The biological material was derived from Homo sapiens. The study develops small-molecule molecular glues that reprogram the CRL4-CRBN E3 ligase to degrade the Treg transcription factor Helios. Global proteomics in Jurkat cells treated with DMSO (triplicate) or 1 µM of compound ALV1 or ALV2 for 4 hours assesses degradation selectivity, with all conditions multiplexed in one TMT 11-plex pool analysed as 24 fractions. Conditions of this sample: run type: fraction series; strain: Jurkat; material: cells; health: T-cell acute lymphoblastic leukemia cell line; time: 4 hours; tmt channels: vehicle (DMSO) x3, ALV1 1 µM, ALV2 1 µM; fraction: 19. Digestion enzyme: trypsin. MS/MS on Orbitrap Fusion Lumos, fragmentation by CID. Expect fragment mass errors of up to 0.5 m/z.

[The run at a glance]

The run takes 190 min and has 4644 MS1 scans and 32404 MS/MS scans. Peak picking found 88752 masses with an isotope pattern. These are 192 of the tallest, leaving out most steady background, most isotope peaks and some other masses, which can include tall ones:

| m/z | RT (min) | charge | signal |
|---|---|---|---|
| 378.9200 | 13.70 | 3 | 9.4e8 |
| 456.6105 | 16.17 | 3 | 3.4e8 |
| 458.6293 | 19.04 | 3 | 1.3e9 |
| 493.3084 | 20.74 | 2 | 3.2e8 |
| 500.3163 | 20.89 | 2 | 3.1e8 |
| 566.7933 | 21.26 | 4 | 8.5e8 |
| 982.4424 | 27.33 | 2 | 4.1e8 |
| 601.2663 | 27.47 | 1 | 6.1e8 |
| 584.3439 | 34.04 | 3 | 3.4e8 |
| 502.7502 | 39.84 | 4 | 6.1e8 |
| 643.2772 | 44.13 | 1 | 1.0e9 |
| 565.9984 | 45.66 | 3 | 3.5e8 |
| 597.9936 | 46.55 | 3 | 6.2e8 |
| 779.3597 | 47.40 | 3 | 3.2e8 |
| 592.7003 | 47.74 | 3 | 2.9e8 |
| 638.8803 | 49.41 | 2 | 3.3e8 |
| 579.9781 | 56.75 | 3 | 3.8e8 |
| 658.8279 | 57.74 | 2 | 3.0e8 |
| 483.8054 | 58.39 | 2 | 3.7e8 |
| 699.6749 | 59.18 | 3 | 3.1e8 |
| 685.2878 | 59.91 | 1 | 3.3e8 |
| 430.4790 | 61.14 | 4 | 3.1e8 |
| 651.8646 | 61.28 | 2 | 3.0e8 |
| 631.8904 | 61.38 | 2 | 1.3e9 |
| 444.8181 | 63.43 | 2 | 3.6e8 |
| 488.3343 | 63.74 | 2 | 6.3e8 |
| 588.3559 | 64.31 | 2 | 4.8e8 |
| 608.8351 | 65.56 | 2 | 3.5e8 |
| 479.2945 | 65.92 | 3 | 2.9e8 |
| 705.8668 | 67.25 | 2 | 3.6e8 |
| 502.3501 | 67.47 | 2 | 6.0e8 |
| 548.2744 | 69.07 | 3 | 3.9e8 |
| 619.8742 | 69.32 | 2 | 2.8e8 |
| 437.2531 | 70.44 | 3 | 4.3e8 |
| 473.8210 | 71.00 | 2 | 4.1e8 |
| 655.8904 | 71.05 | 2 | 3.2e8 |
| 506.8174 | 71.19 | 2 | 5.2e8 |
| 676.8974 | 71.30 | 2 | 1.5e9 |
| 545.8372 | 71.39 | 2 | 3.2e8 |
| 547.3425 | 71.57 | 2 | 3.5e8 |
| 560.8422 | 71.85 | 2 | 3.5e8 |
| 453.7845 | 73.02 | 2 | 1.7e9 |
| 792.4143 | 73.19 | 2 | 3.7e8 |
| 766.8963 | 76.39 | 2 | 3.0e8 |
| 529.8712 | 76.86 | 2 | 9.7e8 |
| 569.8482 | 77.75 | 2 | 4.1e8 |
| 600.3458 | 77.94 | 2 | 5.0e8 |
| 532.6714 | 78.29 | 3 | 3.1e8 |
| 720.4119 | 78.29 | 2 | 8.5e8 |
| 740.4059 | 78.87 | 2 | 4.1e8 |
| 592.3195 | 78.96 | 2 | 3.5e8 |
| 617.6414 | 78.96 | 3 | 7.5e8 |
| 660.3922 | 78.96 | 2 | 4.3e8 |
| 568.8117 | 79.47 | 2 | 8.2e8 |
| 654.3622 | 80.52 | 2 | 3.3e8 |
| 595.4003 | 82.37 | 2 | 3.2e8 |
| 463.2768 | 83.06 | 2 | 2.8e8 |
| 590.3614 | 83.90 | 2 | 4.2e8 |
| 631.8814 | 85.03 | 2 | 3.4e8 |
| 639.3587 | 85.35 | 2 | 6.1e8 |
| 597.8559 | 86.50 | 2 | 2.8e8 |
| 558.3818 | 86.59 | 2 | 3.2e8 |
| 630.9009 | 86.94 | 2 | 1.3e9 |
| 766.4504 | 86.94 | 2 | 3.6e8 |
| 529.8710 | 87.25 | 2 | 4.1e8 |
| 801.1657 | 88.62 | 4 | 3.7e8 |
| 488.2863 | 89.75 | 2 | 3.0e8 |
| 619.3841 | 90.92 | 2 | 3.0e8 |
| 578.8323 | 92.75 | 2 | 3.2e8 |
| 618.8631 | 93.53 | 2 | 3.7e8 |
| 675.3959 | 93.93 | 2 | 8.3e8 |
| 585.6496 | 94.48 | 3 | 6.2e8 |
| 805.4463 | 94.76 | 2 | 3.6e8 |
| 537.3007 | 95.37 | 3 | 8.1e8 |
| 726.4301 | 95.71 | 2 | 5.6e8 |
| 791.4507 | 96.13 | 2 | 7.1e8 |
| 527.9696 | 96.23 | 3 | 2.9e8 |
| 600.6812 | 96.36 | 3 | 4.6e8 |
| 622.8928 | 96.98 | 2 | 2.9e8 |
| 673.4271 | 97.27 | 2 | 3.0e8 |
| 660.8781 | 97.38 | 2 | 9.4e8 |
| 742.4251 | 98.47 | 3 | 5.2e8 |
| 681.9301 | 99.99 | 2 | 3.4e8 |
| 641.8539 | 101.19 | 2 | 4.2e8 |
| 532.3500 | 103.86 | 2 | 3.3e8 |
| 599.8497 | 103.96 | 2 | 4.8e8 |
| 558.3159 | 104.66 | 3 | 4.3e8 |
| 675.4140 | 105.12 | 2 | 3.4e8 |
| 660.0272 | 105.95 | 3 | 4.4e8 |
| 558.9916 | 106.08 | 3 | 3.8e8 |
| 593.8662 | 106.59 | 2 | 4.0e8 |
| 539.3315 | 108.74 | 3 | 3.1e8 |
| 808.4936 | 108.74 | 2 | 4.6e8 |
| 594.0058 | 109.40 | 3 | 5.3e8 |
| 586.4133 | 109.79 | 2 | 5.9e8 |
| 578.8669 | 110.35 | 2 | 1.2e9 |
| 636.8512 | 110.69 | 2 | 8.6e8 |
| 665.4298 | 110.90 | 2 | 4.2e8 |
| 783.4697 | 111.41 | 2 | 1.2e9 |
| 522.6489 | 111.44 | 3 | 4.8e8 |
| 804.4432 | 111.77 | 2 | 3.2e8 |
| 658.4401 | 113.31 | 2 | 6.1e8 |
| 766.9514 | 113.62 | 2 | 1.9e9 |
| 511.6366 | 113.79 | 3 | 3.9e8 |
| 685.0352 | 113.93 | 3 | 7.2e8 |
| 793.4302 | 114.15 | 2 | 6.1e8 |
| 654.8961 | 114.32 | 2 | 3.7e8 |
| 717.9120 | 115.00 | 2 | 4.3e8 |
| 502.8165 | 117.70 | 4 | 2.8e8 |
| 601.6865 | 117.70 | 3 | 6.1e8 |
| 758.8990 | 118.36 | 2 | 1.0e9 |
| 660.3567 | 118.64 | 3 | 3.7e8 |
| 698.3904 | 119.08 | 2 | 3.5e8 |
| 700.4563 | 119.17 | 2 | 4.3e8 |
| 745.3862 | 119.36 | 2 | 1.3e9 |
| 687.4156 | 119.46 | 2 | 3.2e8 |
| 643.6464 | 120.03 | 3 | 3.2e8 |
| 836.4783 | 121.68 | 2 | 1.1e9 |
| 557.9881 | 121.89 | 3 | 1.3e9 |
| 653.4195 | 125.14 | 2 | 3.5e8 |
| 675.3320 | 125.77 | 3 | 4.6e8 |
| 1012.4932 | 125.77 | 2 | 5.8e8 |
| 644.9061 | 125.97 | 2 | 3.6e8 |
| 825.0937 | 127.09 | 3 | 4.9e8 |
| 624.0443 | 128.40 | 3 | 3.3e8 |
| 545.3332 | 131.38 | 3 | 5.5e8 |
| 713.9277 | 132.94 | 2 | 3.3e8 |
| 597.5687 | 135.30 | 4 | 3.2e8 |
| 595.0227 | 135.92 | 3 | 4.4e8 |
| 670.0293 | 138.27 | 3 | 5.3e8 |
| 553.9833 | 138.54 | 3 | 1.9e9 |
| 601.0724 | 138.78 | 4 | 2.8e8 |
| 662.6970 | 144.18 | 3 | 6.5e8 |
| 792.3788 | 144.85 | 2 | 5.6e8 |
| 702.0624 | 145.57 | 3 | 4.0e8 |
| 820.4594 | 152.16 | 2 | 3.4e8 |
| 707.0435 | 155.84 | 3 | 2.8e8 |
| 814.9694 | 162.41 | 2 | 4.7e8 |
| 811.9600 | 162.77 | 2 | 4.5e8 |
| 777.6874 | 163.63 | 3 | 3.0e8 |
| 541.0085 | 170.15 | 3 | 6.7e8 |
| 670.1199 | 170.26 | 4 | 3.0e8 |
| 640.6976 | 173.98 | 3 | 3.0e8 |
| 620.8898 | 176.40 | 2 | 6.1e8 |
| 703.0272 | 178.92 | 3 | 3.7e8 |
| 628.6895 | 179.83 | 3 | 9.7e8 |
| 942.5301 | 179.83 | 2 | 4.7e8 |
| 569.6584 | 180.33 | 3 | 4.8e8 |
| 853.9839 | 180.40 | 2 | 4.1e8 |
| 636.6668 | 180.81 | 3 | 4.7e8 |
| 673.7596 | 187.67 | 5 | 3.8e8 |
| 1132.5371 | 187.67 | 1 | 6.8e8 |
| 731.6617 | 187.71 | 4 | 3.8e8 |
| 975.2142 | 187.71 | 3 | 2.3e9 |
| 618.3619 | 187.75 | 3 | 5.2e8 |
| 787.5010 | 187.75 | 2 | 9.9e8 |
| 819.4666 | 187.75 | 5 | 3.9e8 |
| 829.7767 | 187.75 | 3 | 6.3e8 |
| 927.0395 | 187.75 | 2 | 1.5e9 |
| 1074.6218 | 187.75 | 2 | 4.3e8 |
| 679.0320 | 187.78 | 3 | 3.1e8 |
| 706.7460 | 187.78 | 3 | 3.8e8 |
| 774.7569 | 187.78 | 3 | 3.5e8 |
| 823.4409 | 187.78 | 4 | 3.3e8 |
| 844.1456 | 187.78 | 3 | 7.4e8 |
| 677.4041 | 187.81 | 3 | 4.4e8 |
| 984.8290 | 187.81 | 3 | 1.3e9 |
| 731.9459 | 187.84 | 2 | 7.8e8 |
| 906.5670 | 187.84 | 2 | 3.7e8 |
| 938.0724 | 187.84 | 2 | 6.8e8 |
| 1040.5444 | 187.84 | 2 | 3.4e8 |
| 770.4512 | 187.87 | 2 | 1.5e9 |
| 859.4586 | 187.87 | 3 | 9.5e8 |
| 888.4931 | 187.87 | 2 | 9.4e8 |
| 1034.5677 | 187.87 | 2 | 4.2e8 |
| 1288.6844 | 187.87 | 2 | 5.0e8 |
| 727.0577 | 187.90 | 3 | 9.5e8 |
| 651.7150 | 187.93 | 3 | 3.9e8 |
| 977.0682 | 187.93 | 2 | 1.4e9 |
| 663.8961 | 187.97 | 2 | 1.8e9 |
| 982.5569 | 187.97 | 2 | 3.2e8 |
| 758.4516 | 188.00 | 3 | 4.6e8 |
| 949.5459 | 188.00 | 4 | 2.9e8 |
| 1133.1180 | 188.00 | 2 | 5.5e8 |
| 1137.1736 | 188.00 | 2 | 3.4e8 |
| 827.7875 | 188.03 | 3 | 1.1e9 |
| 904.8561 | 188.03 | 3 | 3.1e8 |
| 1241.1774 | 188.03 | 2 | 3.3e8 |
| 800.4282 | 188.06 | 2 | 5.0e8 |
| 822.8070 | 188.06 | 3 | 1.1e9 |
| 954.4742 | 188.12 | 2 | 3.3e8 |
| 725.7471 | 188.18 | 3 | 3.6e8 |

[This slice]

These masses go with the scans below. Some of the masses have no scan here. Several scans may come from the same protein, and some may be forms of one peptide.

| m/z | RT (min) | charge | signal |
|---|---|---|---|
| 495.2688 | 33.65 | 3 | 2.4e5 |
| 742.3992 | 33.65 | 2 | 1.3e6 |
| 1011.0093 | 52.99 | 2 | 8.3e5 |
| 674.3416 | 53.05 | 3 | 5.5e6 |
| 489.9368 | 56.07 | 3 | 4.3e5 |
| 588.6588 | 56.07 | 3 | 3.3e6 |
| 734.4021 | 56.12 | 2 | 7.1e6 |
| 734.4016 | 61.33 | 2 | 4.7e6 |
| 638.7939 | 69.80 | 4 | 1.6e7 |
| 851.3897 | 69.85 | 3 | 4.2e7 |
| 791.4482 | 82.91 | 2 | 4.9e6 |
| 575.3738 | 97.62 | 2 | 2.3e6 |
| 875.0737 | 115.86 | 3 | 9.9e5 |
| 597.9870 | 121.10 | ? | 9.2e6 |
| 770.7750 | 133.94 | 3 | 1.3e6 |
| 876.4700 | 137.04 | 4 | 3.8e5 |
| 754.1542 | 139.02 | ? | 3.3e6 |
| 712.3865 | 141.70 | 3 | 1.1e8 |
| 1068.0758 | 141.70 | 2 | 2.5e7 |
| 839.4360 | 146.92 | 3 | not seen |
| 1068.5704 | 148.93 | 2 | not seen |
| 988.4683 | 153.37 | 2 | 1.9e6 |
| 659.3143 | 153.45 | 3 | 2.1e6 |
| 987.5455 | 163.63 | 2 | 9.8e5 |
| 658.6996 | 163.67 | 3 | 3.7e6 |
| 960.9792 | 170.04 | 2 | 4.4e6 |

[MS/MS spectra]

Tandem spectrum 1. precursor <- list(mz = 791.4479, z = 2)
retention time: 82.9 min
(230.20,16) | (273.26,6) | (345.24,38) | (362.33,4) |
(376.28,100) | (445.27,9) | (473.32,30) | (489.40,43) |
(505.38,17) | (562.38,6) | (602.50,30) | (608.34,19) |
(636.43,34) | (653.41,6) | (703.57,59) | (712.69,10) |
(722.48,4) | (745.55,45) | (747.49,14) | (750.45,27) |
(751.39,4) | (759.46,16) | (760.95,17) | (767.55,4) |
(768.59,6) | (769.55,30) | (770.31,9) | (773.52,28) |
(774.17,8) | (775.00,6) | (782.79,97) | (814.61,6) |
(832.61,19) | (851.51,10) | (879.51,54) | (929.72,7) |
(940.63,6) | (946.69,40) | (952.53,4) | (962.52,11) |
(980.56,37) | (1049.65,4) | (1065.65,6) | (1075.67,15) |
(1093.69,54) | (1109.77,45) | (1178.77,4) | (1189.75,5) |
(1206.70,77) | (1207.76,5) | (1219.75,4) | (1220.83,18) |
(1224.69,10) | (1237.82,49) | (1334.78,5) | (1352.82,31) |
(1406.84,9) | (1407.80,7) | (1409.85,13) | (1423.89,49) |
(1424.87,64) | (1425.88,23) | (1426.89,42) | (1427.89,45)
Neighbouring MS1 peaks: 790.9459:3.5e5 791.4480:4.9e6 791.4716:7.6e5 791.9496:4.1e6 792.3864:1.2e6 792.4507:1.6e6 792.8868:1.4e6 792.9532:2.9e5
Top candidate: [TMT6plex]-DQYNETLLK[TMT6plex] (confidence 0.99)
Protein: Exocyst complex component 6 (EXOC6, Q8TAG9)
Annotation:
376.28	y1
782.79	precursor-H2O 2+
1206.70	b8
703.57	y4
879.51	b5
1093.69	b7
1237.82	y8
1109.77	y7
489.40	y2
946.69	y6
345.24	b1
980.56	b6
636.43	b3
602.50	y3
473.32	b2
750.45	b4
608.34	a3
832.61	y5
1220.83	y8-NH3
1075.67	b7-H2O
962.52	b6-H2O
851.51	a5
445.27	a2
929.72	y6-NH3
1065.65	a7
814.61	y5-H2O
1207.76	b8 iso1
1189.75	b8-NH3
751.39	b4 iso1
722.48	a4
1219.75	y8-H2O
1178.77	a8
952.53	a6

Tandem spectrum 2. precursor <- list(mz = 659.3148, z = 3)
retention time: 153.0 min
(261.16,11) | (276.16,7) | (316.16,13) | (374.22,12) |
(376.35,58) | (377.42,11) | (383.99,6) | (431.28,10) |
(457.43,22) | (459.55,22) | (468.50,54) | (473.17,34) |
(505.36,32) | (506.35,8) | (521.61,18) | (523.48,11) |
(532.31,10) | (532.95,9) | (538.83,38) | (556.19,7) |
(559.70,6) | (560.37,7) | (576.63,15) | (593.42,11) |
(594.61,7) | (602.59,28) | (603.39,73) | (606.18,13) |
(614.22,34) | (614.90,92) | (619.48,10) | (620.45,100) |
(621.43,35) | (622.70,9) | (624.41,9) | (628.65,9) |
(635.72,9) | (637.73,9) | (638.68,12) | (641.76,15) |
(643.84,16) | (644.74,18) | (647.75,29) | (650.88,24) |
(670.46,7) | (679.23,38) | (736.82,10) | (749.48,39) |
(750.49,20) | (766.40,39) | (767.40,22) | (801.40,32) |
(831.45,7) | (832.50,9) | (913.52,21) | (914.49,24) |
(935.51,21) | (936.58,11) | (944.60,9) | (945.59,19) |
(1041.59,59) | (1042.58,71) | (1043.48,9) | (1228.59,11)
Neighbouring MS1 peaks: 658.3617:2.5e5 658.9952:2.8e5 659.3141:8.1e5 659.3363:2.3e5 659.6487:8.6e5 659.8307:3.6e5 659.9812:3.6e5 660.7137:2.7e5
Top candidate: [TMT6plex]-DC[Carbamidomethyl]NFFQWEDEK[TMT6plex] (confidence 0.99)
Protein: rRNA N(6)-adenosine-methyltransferase ZCCHC4 (ZCCHC4, Q9H5U6)
Annotation:
620.45	y3
603.39	y3-NH3
1041.59	b6
376.35	y1
468.50	y5 2+
766.40	b4
749.48	y4
679.23	b8 2+ or y8 2+
621.43	y3 iso1
614.22	b7 2+
505.36	y2
767.40	b4 iso1
457.43	b5 2+
935.51	y5
913.52	b5
750.49	y4 iso1
521.61	b6 2+
606.18	y7 2+
377.42	y1 iso1
523.48	y6-H2O 2+
936.58	y5 iso1
532.31	y6 2+
619.48	b3
506.35	y2 iso1
383.99	b4 2+

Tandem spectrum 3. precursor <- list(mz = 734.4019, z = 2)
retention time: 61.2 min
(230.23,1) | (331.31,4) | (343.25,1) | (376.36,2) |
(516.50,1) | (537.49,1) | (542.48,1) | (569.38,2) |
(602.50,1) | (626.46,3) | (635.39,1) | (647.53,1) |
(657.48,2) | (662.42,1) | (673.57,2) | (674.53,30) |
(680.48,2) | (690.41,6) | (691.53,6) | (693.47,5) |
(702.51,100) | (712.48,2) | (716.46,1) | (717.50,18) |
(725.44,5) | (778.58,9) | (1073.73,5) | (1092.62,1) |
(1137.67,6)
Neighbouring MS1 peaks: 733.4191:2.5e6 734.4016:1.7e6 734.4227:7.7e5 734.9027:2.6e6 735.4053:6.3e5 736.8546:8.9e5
Top candidate: [TMT6plex]-TPM[Oxidation]DMGTIK[TMT6plex] (confidence 0.80) or [TMT6plex]-TPMDM[Oxidation]GTIK[TMT6plex] (confidence 0.10)
The site of the modification is ambiguous.
Protein: Bromodomain-containing protein 4 (BRD4, O60885)
Annotation, assuming the first:
778.58	y5
1137.67	y8
690.41	b4
725.44	precursor-H2O 2+
331.31	b1
569.38	y8 2+
376.36	y1
1092.62	b8

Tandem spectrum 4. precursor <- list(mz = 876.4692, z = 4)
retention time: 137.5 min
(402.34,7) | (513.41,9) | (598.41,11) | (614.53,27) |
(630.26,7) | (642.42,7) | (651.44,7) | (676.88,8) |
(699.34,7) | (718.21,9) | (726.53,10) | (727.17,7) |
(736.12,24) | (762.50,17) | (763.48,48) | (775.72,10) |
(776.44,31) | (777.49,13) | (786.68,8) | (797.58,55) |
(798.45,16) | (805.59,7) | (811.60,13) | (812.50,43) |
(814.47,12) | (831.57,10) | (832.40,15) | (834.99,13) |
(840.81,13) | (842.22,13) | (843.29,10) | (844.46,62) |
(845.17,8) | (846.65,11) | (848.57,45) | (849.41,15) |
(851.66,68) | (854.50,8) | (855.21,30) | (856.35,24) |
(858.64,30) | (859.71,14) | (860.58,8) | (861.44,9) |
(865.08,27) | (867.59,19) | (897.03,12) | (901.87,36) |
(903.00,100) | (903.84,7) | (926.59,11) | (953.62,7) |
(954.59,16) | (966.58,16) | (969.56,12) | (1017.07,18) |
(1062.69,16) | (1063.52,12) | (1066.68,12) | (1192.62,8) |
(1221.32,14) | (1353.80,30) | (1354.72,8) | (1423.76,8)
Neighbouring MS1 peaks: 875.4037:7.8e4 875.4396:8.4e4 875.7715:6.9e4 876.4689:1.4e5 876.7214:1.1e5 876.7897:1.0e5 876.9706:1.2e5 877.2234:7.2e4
Top candidate: [TMT6plex]-TAPVQAPPAPVIVTETPEPAM[Oxidation]TSGVYRPPGAR (confidence 0.85)
Protein: Protein CDV3 homolog (CDV3, Q9UKY7)
Annotation:
903.00	y26 3+
851.66	y16 2+
797.58	b6
901.87	y17 2+ or b16 2+
1353.80	y26 2+
1017.07	y19 2+
966.58	y18 2+
954.59	y9-H2O
1062.69	b9
1221.32	y23 2+
1066.68	y20 2+
969.56	y28 3+
1063.52	b9 iso1
598.41	b4
926.59	y27 3+
726.53	b5
402.34	b2

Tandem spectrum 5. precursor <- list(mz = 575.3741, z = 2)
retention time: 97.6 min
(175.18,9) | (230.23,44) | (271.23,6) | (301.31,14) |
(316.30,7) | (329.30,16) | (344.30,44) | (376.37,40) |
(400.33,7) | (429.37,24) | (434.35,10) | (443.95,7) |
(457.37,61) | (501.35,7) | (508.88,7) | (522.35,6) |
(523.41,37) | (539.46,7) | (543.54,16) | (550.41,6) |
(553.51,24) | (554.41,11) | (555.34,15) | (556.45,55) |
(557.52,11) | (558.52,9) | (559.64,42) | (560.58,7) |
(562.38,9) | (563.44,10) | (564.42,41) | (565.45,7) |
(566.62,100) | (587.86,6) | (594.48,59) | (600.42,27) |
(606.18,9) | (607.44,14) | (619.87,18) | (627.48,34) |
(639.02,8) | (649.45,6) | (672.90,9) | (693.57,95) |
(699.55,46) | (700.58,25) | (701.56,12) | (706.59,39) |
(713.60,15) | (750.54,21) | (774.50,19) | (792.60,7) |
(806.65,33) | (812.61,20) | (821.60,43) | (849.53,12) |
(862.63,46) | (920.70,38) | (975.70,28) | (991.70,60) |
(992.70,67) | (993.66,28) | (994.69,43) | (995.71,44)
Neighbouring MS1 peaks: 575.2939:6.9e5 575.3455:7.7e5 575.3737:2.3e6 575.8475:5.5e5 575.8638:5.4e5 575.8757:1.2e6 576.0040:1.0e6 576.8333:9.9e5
Top candidate: [TMT6plex]-VAGVAFK[TMT6plex] (confidence 0.99)
Protein: T-complex protein 1 subunit eta (CCT7, Q99832)
Annotation:
566.62	precursor-H2O 2+
693.57	y4
457.37	b3
594.48	y3
556.45	b4
821.60	y6
376.37	y1
523.41	y2
627.48	b5
429.37	a3
750.54	y5
774.50	b6
329.30	b1
301.31	a1
557.52	b4 iso1
539.46	b4-NH3
400.33	b2

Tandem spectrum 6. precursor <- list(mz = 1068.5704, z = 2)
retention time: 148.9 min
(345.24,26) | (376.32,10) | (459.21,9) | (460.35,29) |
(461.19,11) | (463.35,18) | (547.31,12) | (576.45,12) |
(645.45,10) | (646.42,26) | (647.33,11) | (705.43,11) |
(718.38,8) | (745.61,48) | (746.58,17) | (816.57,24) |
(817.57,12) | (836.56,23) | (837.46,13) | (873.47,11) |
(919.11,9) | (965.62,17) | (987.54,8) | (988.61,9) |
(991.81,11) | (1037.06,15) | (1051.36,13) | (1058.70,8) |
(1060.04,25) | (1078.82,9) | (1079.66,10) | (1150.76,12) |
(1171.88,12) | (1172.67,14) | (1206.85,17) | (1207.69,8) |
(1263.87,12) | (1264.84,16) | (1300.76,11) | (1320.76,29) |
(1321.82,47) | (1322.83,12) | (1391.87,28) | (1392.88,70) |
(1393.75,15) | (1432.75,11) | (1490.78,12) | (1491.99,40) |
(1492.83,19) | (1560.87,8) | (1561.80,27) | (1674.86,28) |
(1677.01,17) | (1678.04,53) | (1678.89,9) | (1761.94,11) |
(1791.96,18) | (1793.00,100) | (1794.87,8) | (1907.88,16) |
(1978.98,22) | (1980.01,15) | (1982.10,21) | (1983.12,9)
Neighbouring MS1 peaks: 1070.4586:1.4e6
Top candidate: [TMT6plex]-N[Deamidated]DSVVAGGGAIEMELSK[TMT6plex] (confidence 0.98)
Protein: T-complex protein 1 subunit eta (CCT7, Q99832)
Annotation:
745.61	b5
1320.76	y11
460.35	b2
1391.87	y12
345.24	b1
646.42	b4
816.57	b6
836.56	y5
1791.96	y16
463.35	y2
965.62	y6
746.58	b5 iso1
1206.85	y9
1677.01	y15
837.46	y5 iso1
576.45	y3
547.31	b3
817.57	b6 iso1
1263.87	y10
1490.78	y13
705.43	y4
647.33	b4 iso1
461.19	b2 iso1
1300.76	b12
873.47	b7
376.32	y1
1078.82	y7
1207.69	y9 iso1
1560.87	b14
1058.70	b10
987.54	b9

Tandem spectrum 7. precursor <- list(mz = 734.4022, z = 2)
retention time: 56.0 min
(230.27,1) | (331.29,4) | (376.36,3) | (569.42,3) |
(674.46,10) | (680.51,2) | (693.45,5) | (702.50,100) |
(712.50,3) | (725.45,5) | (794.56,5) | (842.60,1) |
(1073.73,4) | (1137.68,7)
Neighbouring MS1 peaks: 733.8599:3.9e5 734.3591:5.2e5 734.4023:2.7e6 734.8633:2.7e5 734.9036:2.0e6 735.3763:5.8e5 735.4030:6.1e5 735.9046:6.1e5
Top candidate: [TMT6plex]-TPMDM[Oxidation]GTIK[TMT6plex] (confidence 0.90)
Protein: Bromodomain-containing protein 4 (BRD4, O60885)
Annotation:
674.46	b4
1137.68	y8
794.56	y5
725.45	precursor-H2O 2+
331.29	b1
569.42	y8 2+
376.36	y1

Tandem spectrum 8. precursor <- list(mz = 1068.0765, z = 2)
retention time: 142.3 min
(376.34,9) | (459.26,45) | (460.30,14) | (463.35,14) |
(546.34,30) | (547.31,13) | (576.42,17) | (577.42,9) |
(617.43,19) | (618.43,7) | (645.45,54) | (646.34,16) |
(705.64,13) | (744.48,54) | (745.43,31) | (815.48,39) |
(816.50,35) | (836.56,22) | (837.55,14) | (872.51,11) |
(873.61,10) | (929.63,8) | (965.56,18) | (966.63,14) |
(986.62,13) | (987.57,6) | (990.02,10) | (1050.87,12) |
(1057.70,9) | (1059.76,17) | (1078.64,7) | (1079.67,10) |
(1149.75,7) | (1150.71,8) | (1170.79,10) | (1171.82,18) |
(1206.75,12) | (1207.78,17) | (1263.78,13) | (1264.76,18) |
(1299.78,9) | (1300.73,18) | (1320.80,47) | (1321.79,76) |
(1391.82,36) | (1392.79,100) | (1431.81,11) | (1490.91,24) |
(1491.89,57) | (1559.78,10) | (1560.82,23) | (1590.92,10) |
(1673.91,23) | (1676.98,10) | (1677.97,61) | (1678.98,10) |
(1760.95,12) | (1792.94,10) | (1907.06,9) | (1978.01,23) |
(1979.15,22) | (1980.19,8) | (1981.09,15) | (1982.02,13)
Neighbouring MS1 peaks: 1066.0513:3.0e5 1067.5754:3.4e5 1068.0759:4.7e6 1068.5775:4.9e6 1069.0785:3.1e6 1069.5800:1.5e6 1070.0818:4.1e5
Relative to scan 6, the neutral mass is about 0.99 Da lighter. Shared peaks include that scan's y6, y7, y9, y10, y11, y12, y13 and y15.
Top candidate: [TMT6plex]-NDSVVAGGGAIEMELSK[TMT6plex] (confidence 0.99)
Protein: T-complex protein 1 subunit eta (CCT7, Q99832)
Annotation:
744.48	b5
645.45	b4
1320.80	y11
459.26	b2
815.48	b6
1391.82	y12
745.43	b5 iso1
546.34	b3
1490.91	y13
836.56	y5
617.43	a4
965.56	y6
576.42	y3
646.34	b4 iso1
460.30	b2 iso1
837.55	y5 iso1
966.63	y6 iso1
463.35	y2
986.62	b9
705.64	y4
547.31	b3 iso1
1263.78	y10
1206.75	y9
872.51	b7
1676.98	y15
1559.78	b14
1170.79	b11
1299.78	b12
376.34	y1
1057.70	b10
929.63	b8
1078.64	y7
1149.75	y8
987.57	b9 iso1

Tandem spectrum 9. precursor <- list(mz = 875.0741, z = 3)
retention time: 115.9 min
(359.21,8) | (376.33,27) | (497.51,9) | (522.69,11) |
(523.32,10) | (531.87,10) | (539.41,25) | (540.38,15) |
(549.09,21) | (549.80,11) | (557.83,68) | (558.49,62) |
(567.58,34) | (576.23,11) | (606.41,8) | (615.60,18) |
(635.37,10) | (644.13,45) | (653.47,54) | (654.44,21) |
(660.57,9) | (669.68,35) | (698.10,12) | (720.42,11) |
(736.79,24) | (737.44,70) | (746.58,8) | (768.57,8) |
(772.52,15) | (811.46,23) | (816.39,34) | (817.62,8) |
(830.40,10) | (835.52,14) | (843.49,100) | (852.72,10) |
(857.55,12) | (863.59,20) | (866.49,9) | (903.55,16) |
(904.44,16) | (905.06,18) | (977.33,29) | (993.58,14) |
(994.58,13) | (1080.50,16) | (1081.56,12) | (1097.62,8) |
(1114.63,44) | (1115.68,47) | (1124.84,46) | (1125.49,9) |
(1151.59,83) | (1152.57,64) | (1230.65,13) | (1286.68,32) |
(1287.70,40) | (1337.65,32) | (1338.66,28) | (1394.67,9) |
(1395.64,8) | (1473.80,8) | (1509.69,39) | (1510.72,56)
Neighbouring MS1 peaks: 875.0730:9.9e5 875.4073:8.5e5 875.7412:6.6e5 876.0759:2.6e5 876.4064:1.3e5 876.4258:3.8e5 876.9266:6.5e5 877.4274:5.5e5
Top candidate: [TMT6plex]-M[Oxidation]DIDDGTSAWGDPNSYNYK[TMT6plex] (confidence 0.99)
Protein: Trinucleotide repeat-containing gene 6B protein (TNRC6B, Q9UPQ9)
Annotation:
1151.59	b9
557.83	y7 2+
1152.57	b9 iso1
653.47	y3
1124.84	b18 2+
644.13	y9 2+
1114.63	y7
1509.69	b12
669.68	b10 2+
567.58	b9-H2O 2+
816.39	y4 or y12 2+
1337.65	b10
1286.68	y9
1338.66	b10 iso1
376.33	y1
539.41	y2
736.79	y10 2+
654.44	y3 iso1
615.60	y8 2+
1080.50	b8
903.55	y5
772.52	y11 2+
835.52	b5
993.58	b7
1081.56	b8 iso1
857.55	y13-H2O 2+
698.10	b11 2+
720.42	b4
576.23	b9 2+
660.57	b10-H2O 2+
866.49	y13 2+
1394.67	b11
746.58	b12-H2O 2+
1395.64	b11 iso1
606.41	y8-H2O 2+
1097.62	y7-NH3
359.21	y1-NH3

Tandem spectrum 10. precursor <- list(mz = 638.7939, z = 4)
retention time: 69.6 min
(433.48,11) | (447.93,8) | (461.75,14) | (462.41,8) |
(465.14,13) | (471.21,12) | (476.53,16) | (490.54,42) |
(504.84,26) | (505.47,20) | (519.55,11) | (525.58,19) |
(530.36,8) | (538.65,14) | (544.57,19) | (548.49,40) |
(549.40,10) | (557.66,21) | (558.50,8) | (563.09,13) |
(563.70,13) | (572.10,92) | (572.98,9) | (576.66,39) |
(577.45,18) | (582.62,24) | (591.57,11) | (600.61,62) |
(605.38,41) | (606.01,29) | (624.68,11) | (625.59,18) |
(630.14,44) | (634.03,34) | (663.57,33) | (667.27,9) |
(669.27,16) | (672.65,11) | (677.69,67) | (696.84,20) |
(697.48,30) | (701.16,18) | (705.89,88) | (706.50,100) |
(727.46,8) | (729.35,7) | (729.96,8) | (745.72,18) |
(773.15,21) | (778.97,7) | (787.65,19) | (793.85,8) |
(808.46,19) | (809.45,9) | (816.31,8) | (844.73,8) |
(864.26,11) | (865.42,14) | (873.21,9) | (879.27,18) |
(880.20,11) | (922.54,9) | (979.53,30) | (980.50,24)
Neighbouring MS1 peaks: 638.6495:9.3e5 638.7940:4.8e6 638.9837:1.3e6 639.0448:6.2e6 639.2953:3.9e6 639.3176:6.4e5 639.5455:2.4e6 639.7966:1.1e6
Top candidate: [Acetyl]-M[Oxidation]M[Oxidation]DQARSAFSNLFGGEPLSYTR (confidence 0.90)
Protein: Transferrin receptor protein 1 (TFRC, P02786)
Annotation:
677.69	y12 2+
600.61	b10 2+
490.54	y9 2+
979.53	y9
787.65	b13 2+
865.42	y7
922.54	y8
447.93	b7 2+

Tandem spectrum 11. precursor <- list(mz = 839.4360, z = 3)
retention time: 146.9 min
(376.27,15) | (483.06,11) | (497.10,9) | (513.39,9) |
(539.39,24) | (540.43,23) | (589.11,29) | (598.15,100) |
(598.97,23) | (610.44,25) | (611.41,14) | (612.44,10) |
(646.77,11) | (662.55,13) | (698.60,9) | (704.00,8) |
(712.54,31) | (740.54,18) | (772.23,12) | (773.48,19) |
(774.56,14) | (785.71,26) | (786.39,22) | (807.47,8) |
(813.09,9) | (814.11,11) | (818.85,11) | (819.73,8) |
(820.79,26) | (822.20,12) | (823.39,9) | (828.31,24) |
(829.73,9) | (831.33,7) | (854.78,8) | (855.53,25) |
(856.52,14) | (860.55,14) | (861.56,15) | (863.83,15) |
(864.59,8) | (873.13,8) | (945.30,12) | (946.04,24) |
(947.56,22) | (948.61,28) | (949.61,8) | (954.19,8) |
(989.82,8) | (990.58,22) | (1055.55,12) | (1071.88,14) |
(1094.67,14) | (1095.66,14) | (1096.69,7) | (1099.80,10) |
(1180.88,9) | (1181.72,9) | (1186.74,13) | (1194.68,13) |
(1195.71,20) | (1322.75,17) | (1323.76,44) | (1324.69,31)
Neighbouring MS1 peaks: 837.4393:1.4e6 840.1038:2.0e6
Top candidate: [TMT6plex]-GLIVQDHSDPMFSSYAYK[TMT6plex] (confidence 0.99)
Protein: Histone-lysine N-methyltransferase NSD3 (NSD3, Q9BZ95)
Annotation:
598.15	b9 2+
785.71	b12 2+
855.53	b6
610.44	y3
539.39	y2
947.56	y6
773.48	y4
740.54	b5
1322.75	y9
376.27	y1
856.52	b6 iso1
860.55	y5
1094.67	y7
1194.68	b9
513.39	b3
497.10	b7 2+
989.82	b16 2+
954.19	b15 2+
831.33	y12 2+

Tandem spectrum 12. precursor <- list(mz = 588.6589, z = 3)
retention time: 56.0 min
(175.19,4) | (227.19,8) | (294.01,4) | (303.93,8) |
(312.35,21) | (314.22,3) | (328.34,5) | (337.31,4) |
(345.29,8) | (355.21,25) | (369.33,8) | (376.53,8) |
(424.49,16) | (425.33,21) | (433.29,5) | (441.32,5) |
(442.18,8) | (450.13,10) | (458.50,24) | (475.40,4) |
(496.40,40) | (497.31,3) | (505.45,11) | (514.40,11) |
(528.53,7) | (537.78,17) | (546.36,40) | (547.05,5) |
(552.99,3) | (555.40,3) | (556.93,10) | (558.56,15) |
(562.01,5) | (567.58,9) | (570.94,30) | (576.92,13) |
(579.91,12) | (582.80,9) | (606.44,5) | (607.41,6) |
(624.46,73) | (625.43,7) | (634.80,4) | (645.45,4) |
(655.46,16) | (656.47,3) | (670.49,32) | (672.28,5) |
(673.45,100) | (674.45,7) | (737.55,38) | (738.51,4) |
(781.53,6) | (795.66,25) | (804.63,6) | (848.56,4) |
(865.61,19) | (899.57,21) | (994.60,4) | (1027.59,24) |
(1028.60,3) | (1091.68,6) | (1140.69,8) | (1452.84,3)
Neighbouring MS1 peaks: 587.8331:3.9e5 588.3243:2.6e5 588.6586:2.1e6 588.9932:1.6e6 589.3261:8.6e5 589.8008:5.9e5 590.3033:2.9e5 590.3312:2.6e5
Top candidate: [TMT6plex]-DIQSPEQIQALHR (confidence 0.99)
Protein: Transcription regulator protein BACH2 (BACH2, Q9BYV9)
Annotation:
673.45	b4
624.46	y5
496.40	y4
546.36	y9 2+
737.55	y6
670.49	b10 2+
570.94	b8 2+
795.66	b12 2+
1027.59	b7
458.50	b2
899.57	b6
312.35	y2
425.33	y3
865.61	y7
655.46	b4-H2O
558.56	a3
514.40	b7 2+
505.45	b7-H2O 2+
450.13	b6 2+
582.80	precursor-H2O 3+
345.29	b1
1140.69	b8
369.33	y6 2+
625.43	y5 iso1
674.45	b4 iso1
607.41	y5-NH3
1091.68	y9
433.29	y7 2+
606.44	y5-H2O
562.01	b8-H2O 2+
738.51	y6 iso1
994.60	y8
175.19	y1
848.56	y7-NH3
497.31	y4 iso1
1028.60	b7 iso1
1452.84	b11

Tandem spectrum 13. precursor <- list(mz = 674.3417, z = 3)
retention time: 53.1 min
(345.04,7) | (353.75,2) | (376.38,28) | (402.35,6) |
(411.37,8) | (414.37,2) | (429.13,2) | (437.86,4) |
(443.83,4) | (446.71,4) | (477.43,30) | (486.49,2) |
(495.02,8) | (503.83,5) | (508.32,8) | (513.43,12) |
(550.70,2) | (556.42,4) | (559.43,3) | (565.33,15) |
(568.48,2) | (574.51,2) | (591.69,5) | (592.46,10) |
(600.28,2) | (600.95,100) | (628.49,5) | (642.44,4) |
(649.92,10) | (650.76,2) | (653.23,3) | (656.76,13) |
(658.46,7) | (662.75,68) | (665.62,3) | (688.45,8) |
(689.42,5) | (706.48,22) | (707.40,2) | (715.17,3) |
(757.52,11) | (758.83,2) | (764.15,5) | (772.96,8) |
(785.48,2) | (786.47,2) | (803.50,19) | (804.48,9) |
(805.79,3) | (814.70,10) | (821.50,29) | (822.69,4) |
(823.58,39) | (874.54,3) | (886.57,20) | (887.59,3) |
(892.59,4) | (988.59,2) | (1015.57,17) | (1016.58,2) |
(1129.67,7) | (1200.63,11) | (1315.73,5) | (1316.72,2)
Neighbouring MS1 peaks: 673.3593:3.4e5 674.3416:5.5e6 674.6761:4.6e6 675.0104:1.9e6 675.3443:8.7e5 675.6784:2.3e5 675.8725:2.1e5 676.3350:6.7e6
Top candidate: [TMT6plex]-LAVDEEENADNN[Deamidated]TK[TMT6plex] (confidence 0.85) or [TMT6plex]-LAVDEEENADN[Deamidated]NTK[TMT6plex] (confidence 0.10)
The site of the modification is ambiguous.
Protein: Transferrin receptor protein 1 (TFRC, P02786)
Annotation, assuming the first:
600.95	b9 2+
823.58	b13 2+
477.43	y2
821.50	y5
376.38	y1
706.48	y4
886.57	b6
803.50	y5-H2O
1015.57	b7
565.33	b8 2+
513.43	b3
1200.63	b9
757.52	b5
814.70	b13-H2O 2+
592.46	y3
495.02	y7-H2O 2+
688.45	y4-H2O or y10-H2O 2+
508.32	b7 2+
411.37	y5 2+
772.96	b12 2+
658.46	b10 2+
1129.67	b8
1315.73	b10
503.83	y7 2+
628.49	b4
892.59	y6
822.69	y5 iso1
556.42	b8-H2O 2+
887.59	b6 iso1
874.54	y6-H2O
707.40	y4 iso1
414.37	b2
1016.58	b7 iso1
574.51	y3-H2O
1316.72	b10 iso1
988.59	y7-H2O

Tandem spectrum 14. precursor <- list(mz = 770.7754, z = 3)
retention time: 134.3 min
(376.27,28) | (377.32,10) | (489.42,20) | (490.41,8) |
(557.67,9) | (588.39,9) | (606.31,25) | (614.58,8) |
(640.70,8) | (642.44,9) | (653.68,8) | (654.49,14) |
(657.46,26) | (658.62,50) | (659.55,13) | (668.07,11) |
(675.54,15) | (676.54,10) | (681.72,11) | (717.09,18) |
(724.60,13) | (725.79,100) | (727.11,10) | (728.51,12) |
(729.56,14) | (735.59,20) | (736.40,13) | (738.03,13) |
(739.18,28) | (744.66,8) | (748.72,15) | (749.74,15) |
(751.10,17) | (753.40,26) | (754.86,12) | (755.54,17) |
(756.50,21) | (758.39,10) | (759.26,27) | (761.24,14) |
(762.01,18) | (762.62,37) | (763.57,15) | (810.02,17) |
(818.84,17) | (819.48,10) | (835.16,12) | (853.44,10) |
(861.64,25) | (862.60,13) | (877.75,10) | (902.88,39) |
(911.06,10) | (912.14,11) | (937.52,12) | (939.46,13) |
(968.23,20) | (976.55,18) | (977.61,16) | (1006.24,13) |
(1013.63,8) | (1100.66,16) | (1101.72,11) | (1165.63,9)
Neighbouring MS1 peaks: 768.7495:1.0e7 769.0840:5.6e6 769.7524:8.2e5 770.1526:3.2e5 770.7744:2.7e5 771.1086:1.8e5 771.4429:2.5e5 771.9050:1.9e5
Top candidate: [TMT6plex]-ALVELSGNSPHDVSSVLK[TMT6plex] (confidence 0.99)
Protein: GEM-interacting protein (GMIP, Q9P107)
Annotation:
725.79	b12 2+
902.88	b16-H2O 2+ or b16-NH3 2+
762.62	y5
376.27	y1
657.46	y4-H2O
861.64	y6
489.42	y2
968.23	b17 2+
976.55	y7
755.54	b5
1100.66	b9
763.57	y5 iso1
675.54	y4
862.60	y6 iso1
835.16	y14 2+
1101.72	b9 iso1
668.07	b11 2+
588.39	y3
642.44	b4
1013.63	b8
640.70	y10-H2O 2+
614.58	a4
490.41	y2 iso1

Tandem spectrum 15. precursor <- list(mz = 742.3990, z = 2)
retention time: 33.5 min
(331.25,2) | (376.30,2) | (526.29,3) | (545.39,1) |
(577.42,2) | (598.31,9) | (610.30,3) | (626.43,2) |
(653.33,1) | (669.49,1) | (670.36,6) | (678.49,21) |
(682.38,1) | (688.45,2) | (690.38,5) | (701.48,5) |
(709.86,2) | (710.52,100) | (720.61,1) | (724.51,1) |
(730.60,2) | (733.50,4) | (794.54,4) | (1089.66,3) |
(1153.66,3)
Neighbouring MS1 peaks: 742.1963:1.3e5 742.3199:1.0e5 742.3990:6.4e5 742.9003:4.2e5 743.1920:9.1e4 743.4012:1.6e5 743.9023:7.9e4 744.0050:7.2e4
Compared with scan 7, the neutral mass is about 15.99 Da heavier. Recurring here: that scan's b1, y1 and y5. Shifted by that mass, divided by the ion's charge: scan 7's b4 to 690.38, y8 to 1153.66, y8 2+ to 577.42.
Top candidate: [TMT6plex]-TPM[Oxidation]DM[Oxidation]GTIK[TMT6plex] (confidence 0.90)
Protein: Bromodomain-containing protein 4 (BRD4, O60885)
Annotation:
690.38	b4
794.54	y5
733.50	precursor-H2O 2+
1153.66	y8
331.25	b1
577.42	y8 2+
376.30	y1

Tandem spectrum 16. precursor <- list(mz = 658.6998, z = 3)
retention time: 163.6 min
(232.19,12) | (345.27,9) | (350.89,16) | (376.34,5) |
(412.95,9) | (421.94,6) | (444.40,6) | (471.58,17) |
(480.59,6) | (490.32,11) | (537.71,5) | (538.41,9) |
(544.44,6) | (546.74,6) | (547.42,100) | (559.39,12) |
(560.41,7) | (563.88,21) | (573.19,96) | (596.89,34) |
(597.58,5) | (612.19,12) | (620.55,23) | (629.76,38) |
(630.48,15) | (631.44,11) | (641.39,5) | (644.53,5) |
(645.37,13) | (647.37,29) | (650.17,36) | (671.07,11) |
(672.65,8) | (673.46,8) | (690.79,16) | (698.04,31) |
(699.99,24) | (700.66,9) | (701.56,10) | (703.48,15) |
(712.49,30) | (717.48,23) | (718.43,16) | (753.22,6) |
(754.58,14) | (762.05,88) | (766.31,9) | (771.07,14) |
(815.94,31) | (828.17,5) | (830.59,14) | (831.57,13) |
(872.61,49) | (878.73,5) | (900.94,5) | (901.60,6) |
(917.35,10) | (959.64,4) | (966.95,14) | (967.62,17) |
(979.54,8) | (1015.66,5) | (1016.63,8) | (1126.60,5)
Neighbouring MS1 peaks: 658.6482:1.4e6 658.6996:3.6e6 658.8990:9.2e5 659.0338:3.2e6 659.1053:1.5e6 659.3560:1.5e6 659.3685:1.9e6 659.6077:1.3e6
Top candidate: [TMT6plex]-GGSIQTSVNALSADVLGR (confidence 0.90)
Protein: T-complex protein 1 subunit eta (CCT7, Q99832)
Annotation:
573.19	b10 2+
629.76	b11 2+
717.48	y7
620.55	b11-H2O 2+
563.88	b10-H2O 2+
630.48	y6
830.59	y8
232.19	y2
559.39	y5
345.27	y3
766.31	b14 2+
544.44	b4
444.40	y4
901.60	y9
1126.60	b10-H2O
1015.66	y10
537.71	b9 2+
644.53	a5
959.64	b8

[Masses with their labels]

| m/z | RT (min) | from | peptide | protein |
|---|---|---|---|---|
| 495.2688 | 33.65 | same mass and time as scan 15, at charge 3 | [TMT6plex]-TPM[Oxidation]DM[Oxidation]GTIK[TMT6plex] | BRD4 |
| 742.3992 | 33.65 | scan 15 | [TMT6plex]-TPM[Oxidation]DM[Oxidation]GTIK[TMT6plex] | BRD4 |
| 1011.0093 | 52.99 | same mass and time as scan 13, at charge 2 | [TMT6plex]-LAVDEEENADNN[Deamidated]TK[TMT6plex] (site uncertain) | TFRC |
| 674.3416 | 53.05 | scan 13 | [TMT6plex]-LAVDEEENADNN[Deamidated]TK[TMT6plex] (site uncertain) | TFRC |
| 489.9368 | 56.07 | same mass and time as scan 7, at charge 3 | [TMT6plex]-TPMDM[Oxidation]GTIK[TMT6plex] | BRD4 |
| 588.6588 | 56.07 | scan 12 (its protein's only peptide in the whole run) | [TMT6plex]-DIQSPEQIQALHR | BACH2 (rests on one peptide) |
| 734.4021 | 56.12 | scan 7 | [TMT6plex]-TPMDM[Oxidation]GTIK[TMT6plex] | BRD4 |
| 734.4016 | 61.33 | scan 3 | [TMT6plex]-TPM[Oxidation]DMGTIK[TMT6plex] (site uncertain) | BRD4 |
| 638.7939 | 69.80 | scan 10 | [Acetyl]-M[Oxidation]M[Oxidation]DQARSAFSNLFGGEPLSYTR | TFRC |
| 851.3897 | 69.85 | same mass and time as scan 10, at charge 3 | [Acetyl]-M[Oxidation]M[Oxidation]DQARSAFSNLFGGEPLSYTR | TFRC |
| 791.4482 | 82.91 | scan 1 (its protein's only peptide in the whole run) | [TMT6plex]-DQYNETLLK[TMT6plex] | EXOC6 (rests on one peptide) |
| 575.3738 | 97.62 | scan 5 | [TMT6plex]-VAGVAFK[TMT6plex] | CCT7 |
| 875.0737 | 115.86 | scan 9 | [TMT6plex]-M[Oxidation]DIDDGTSAWGDPNSYNYK[TMT6plex] | TNRC6B |
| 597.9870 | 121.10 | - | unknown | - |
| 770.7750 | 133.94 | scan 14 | [TMT6plex]-ALVELSGNSPHDVSSVLK[TMT6plex] | GMIP |
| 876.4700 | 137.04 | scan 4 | [TMT6plex]-TAPVQAPPAPVIVTETPEPAM[Oxidation]TSGVYRPPGAR | CDV3 |
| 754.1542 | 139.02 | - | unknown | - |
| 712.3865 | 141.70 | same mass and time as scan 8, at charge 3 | [TMT6plex]-NDSVVAGGGAIEMELSK[TMT6plex] | CCT7 |
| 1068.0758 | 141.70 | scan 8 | [TMT6plex]-NDSVVAGGGAIEMELSK[TMT6plex] | CCT7 |
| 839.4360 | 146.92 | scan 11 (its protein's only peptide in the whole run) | [TMT6plex]-GLIVQDHSDPMFSSYAYK[TMT6plex] | NSD3 (rests on one peptide) |
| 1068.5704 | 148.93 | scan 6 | [TMT6plex]-N[Deamidated]DSVVAGGGAIEMELSK[TMT6plex] | CCT7 |
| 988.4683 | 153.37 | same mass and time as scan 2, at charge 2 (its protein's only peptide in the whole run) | [TMT6plex]-DC[Carbamidomethyl]NFFQWEDEK[TMT6plex] | ZCCHC4 (rests on one peptide) |
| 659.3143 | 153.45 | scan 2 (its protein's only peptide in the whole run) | [TMT6plex]-DC[Carbamidomethyl]NFFQWEDEK[TMT6plex] | ZCCHC4 (rests on one peptide) |
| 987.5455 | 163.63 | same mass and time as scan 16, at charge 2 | [TMT6plex]-GGSIQTSVNALSADVLGR | CCT7 |
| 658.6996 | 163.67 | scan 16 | [TMT6plex]-GGSIQTSVNALSADVLGR | CCT7 |
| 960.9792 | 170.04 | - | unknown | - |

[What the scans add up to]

- Scans 5, 6, 8 and 16: 3 peptides of T-complex protein 1 subunit eta (CCT7, Q99832). These scans cover residues 211-217, 327-344 and 402-418 of its 543 residues.
- Scans 10 and 13: 2 peptides of Transferrin receptor protein 1 (TFRC, P02786). These scans cover residues 1-22 and 40-53 of its 760 residues.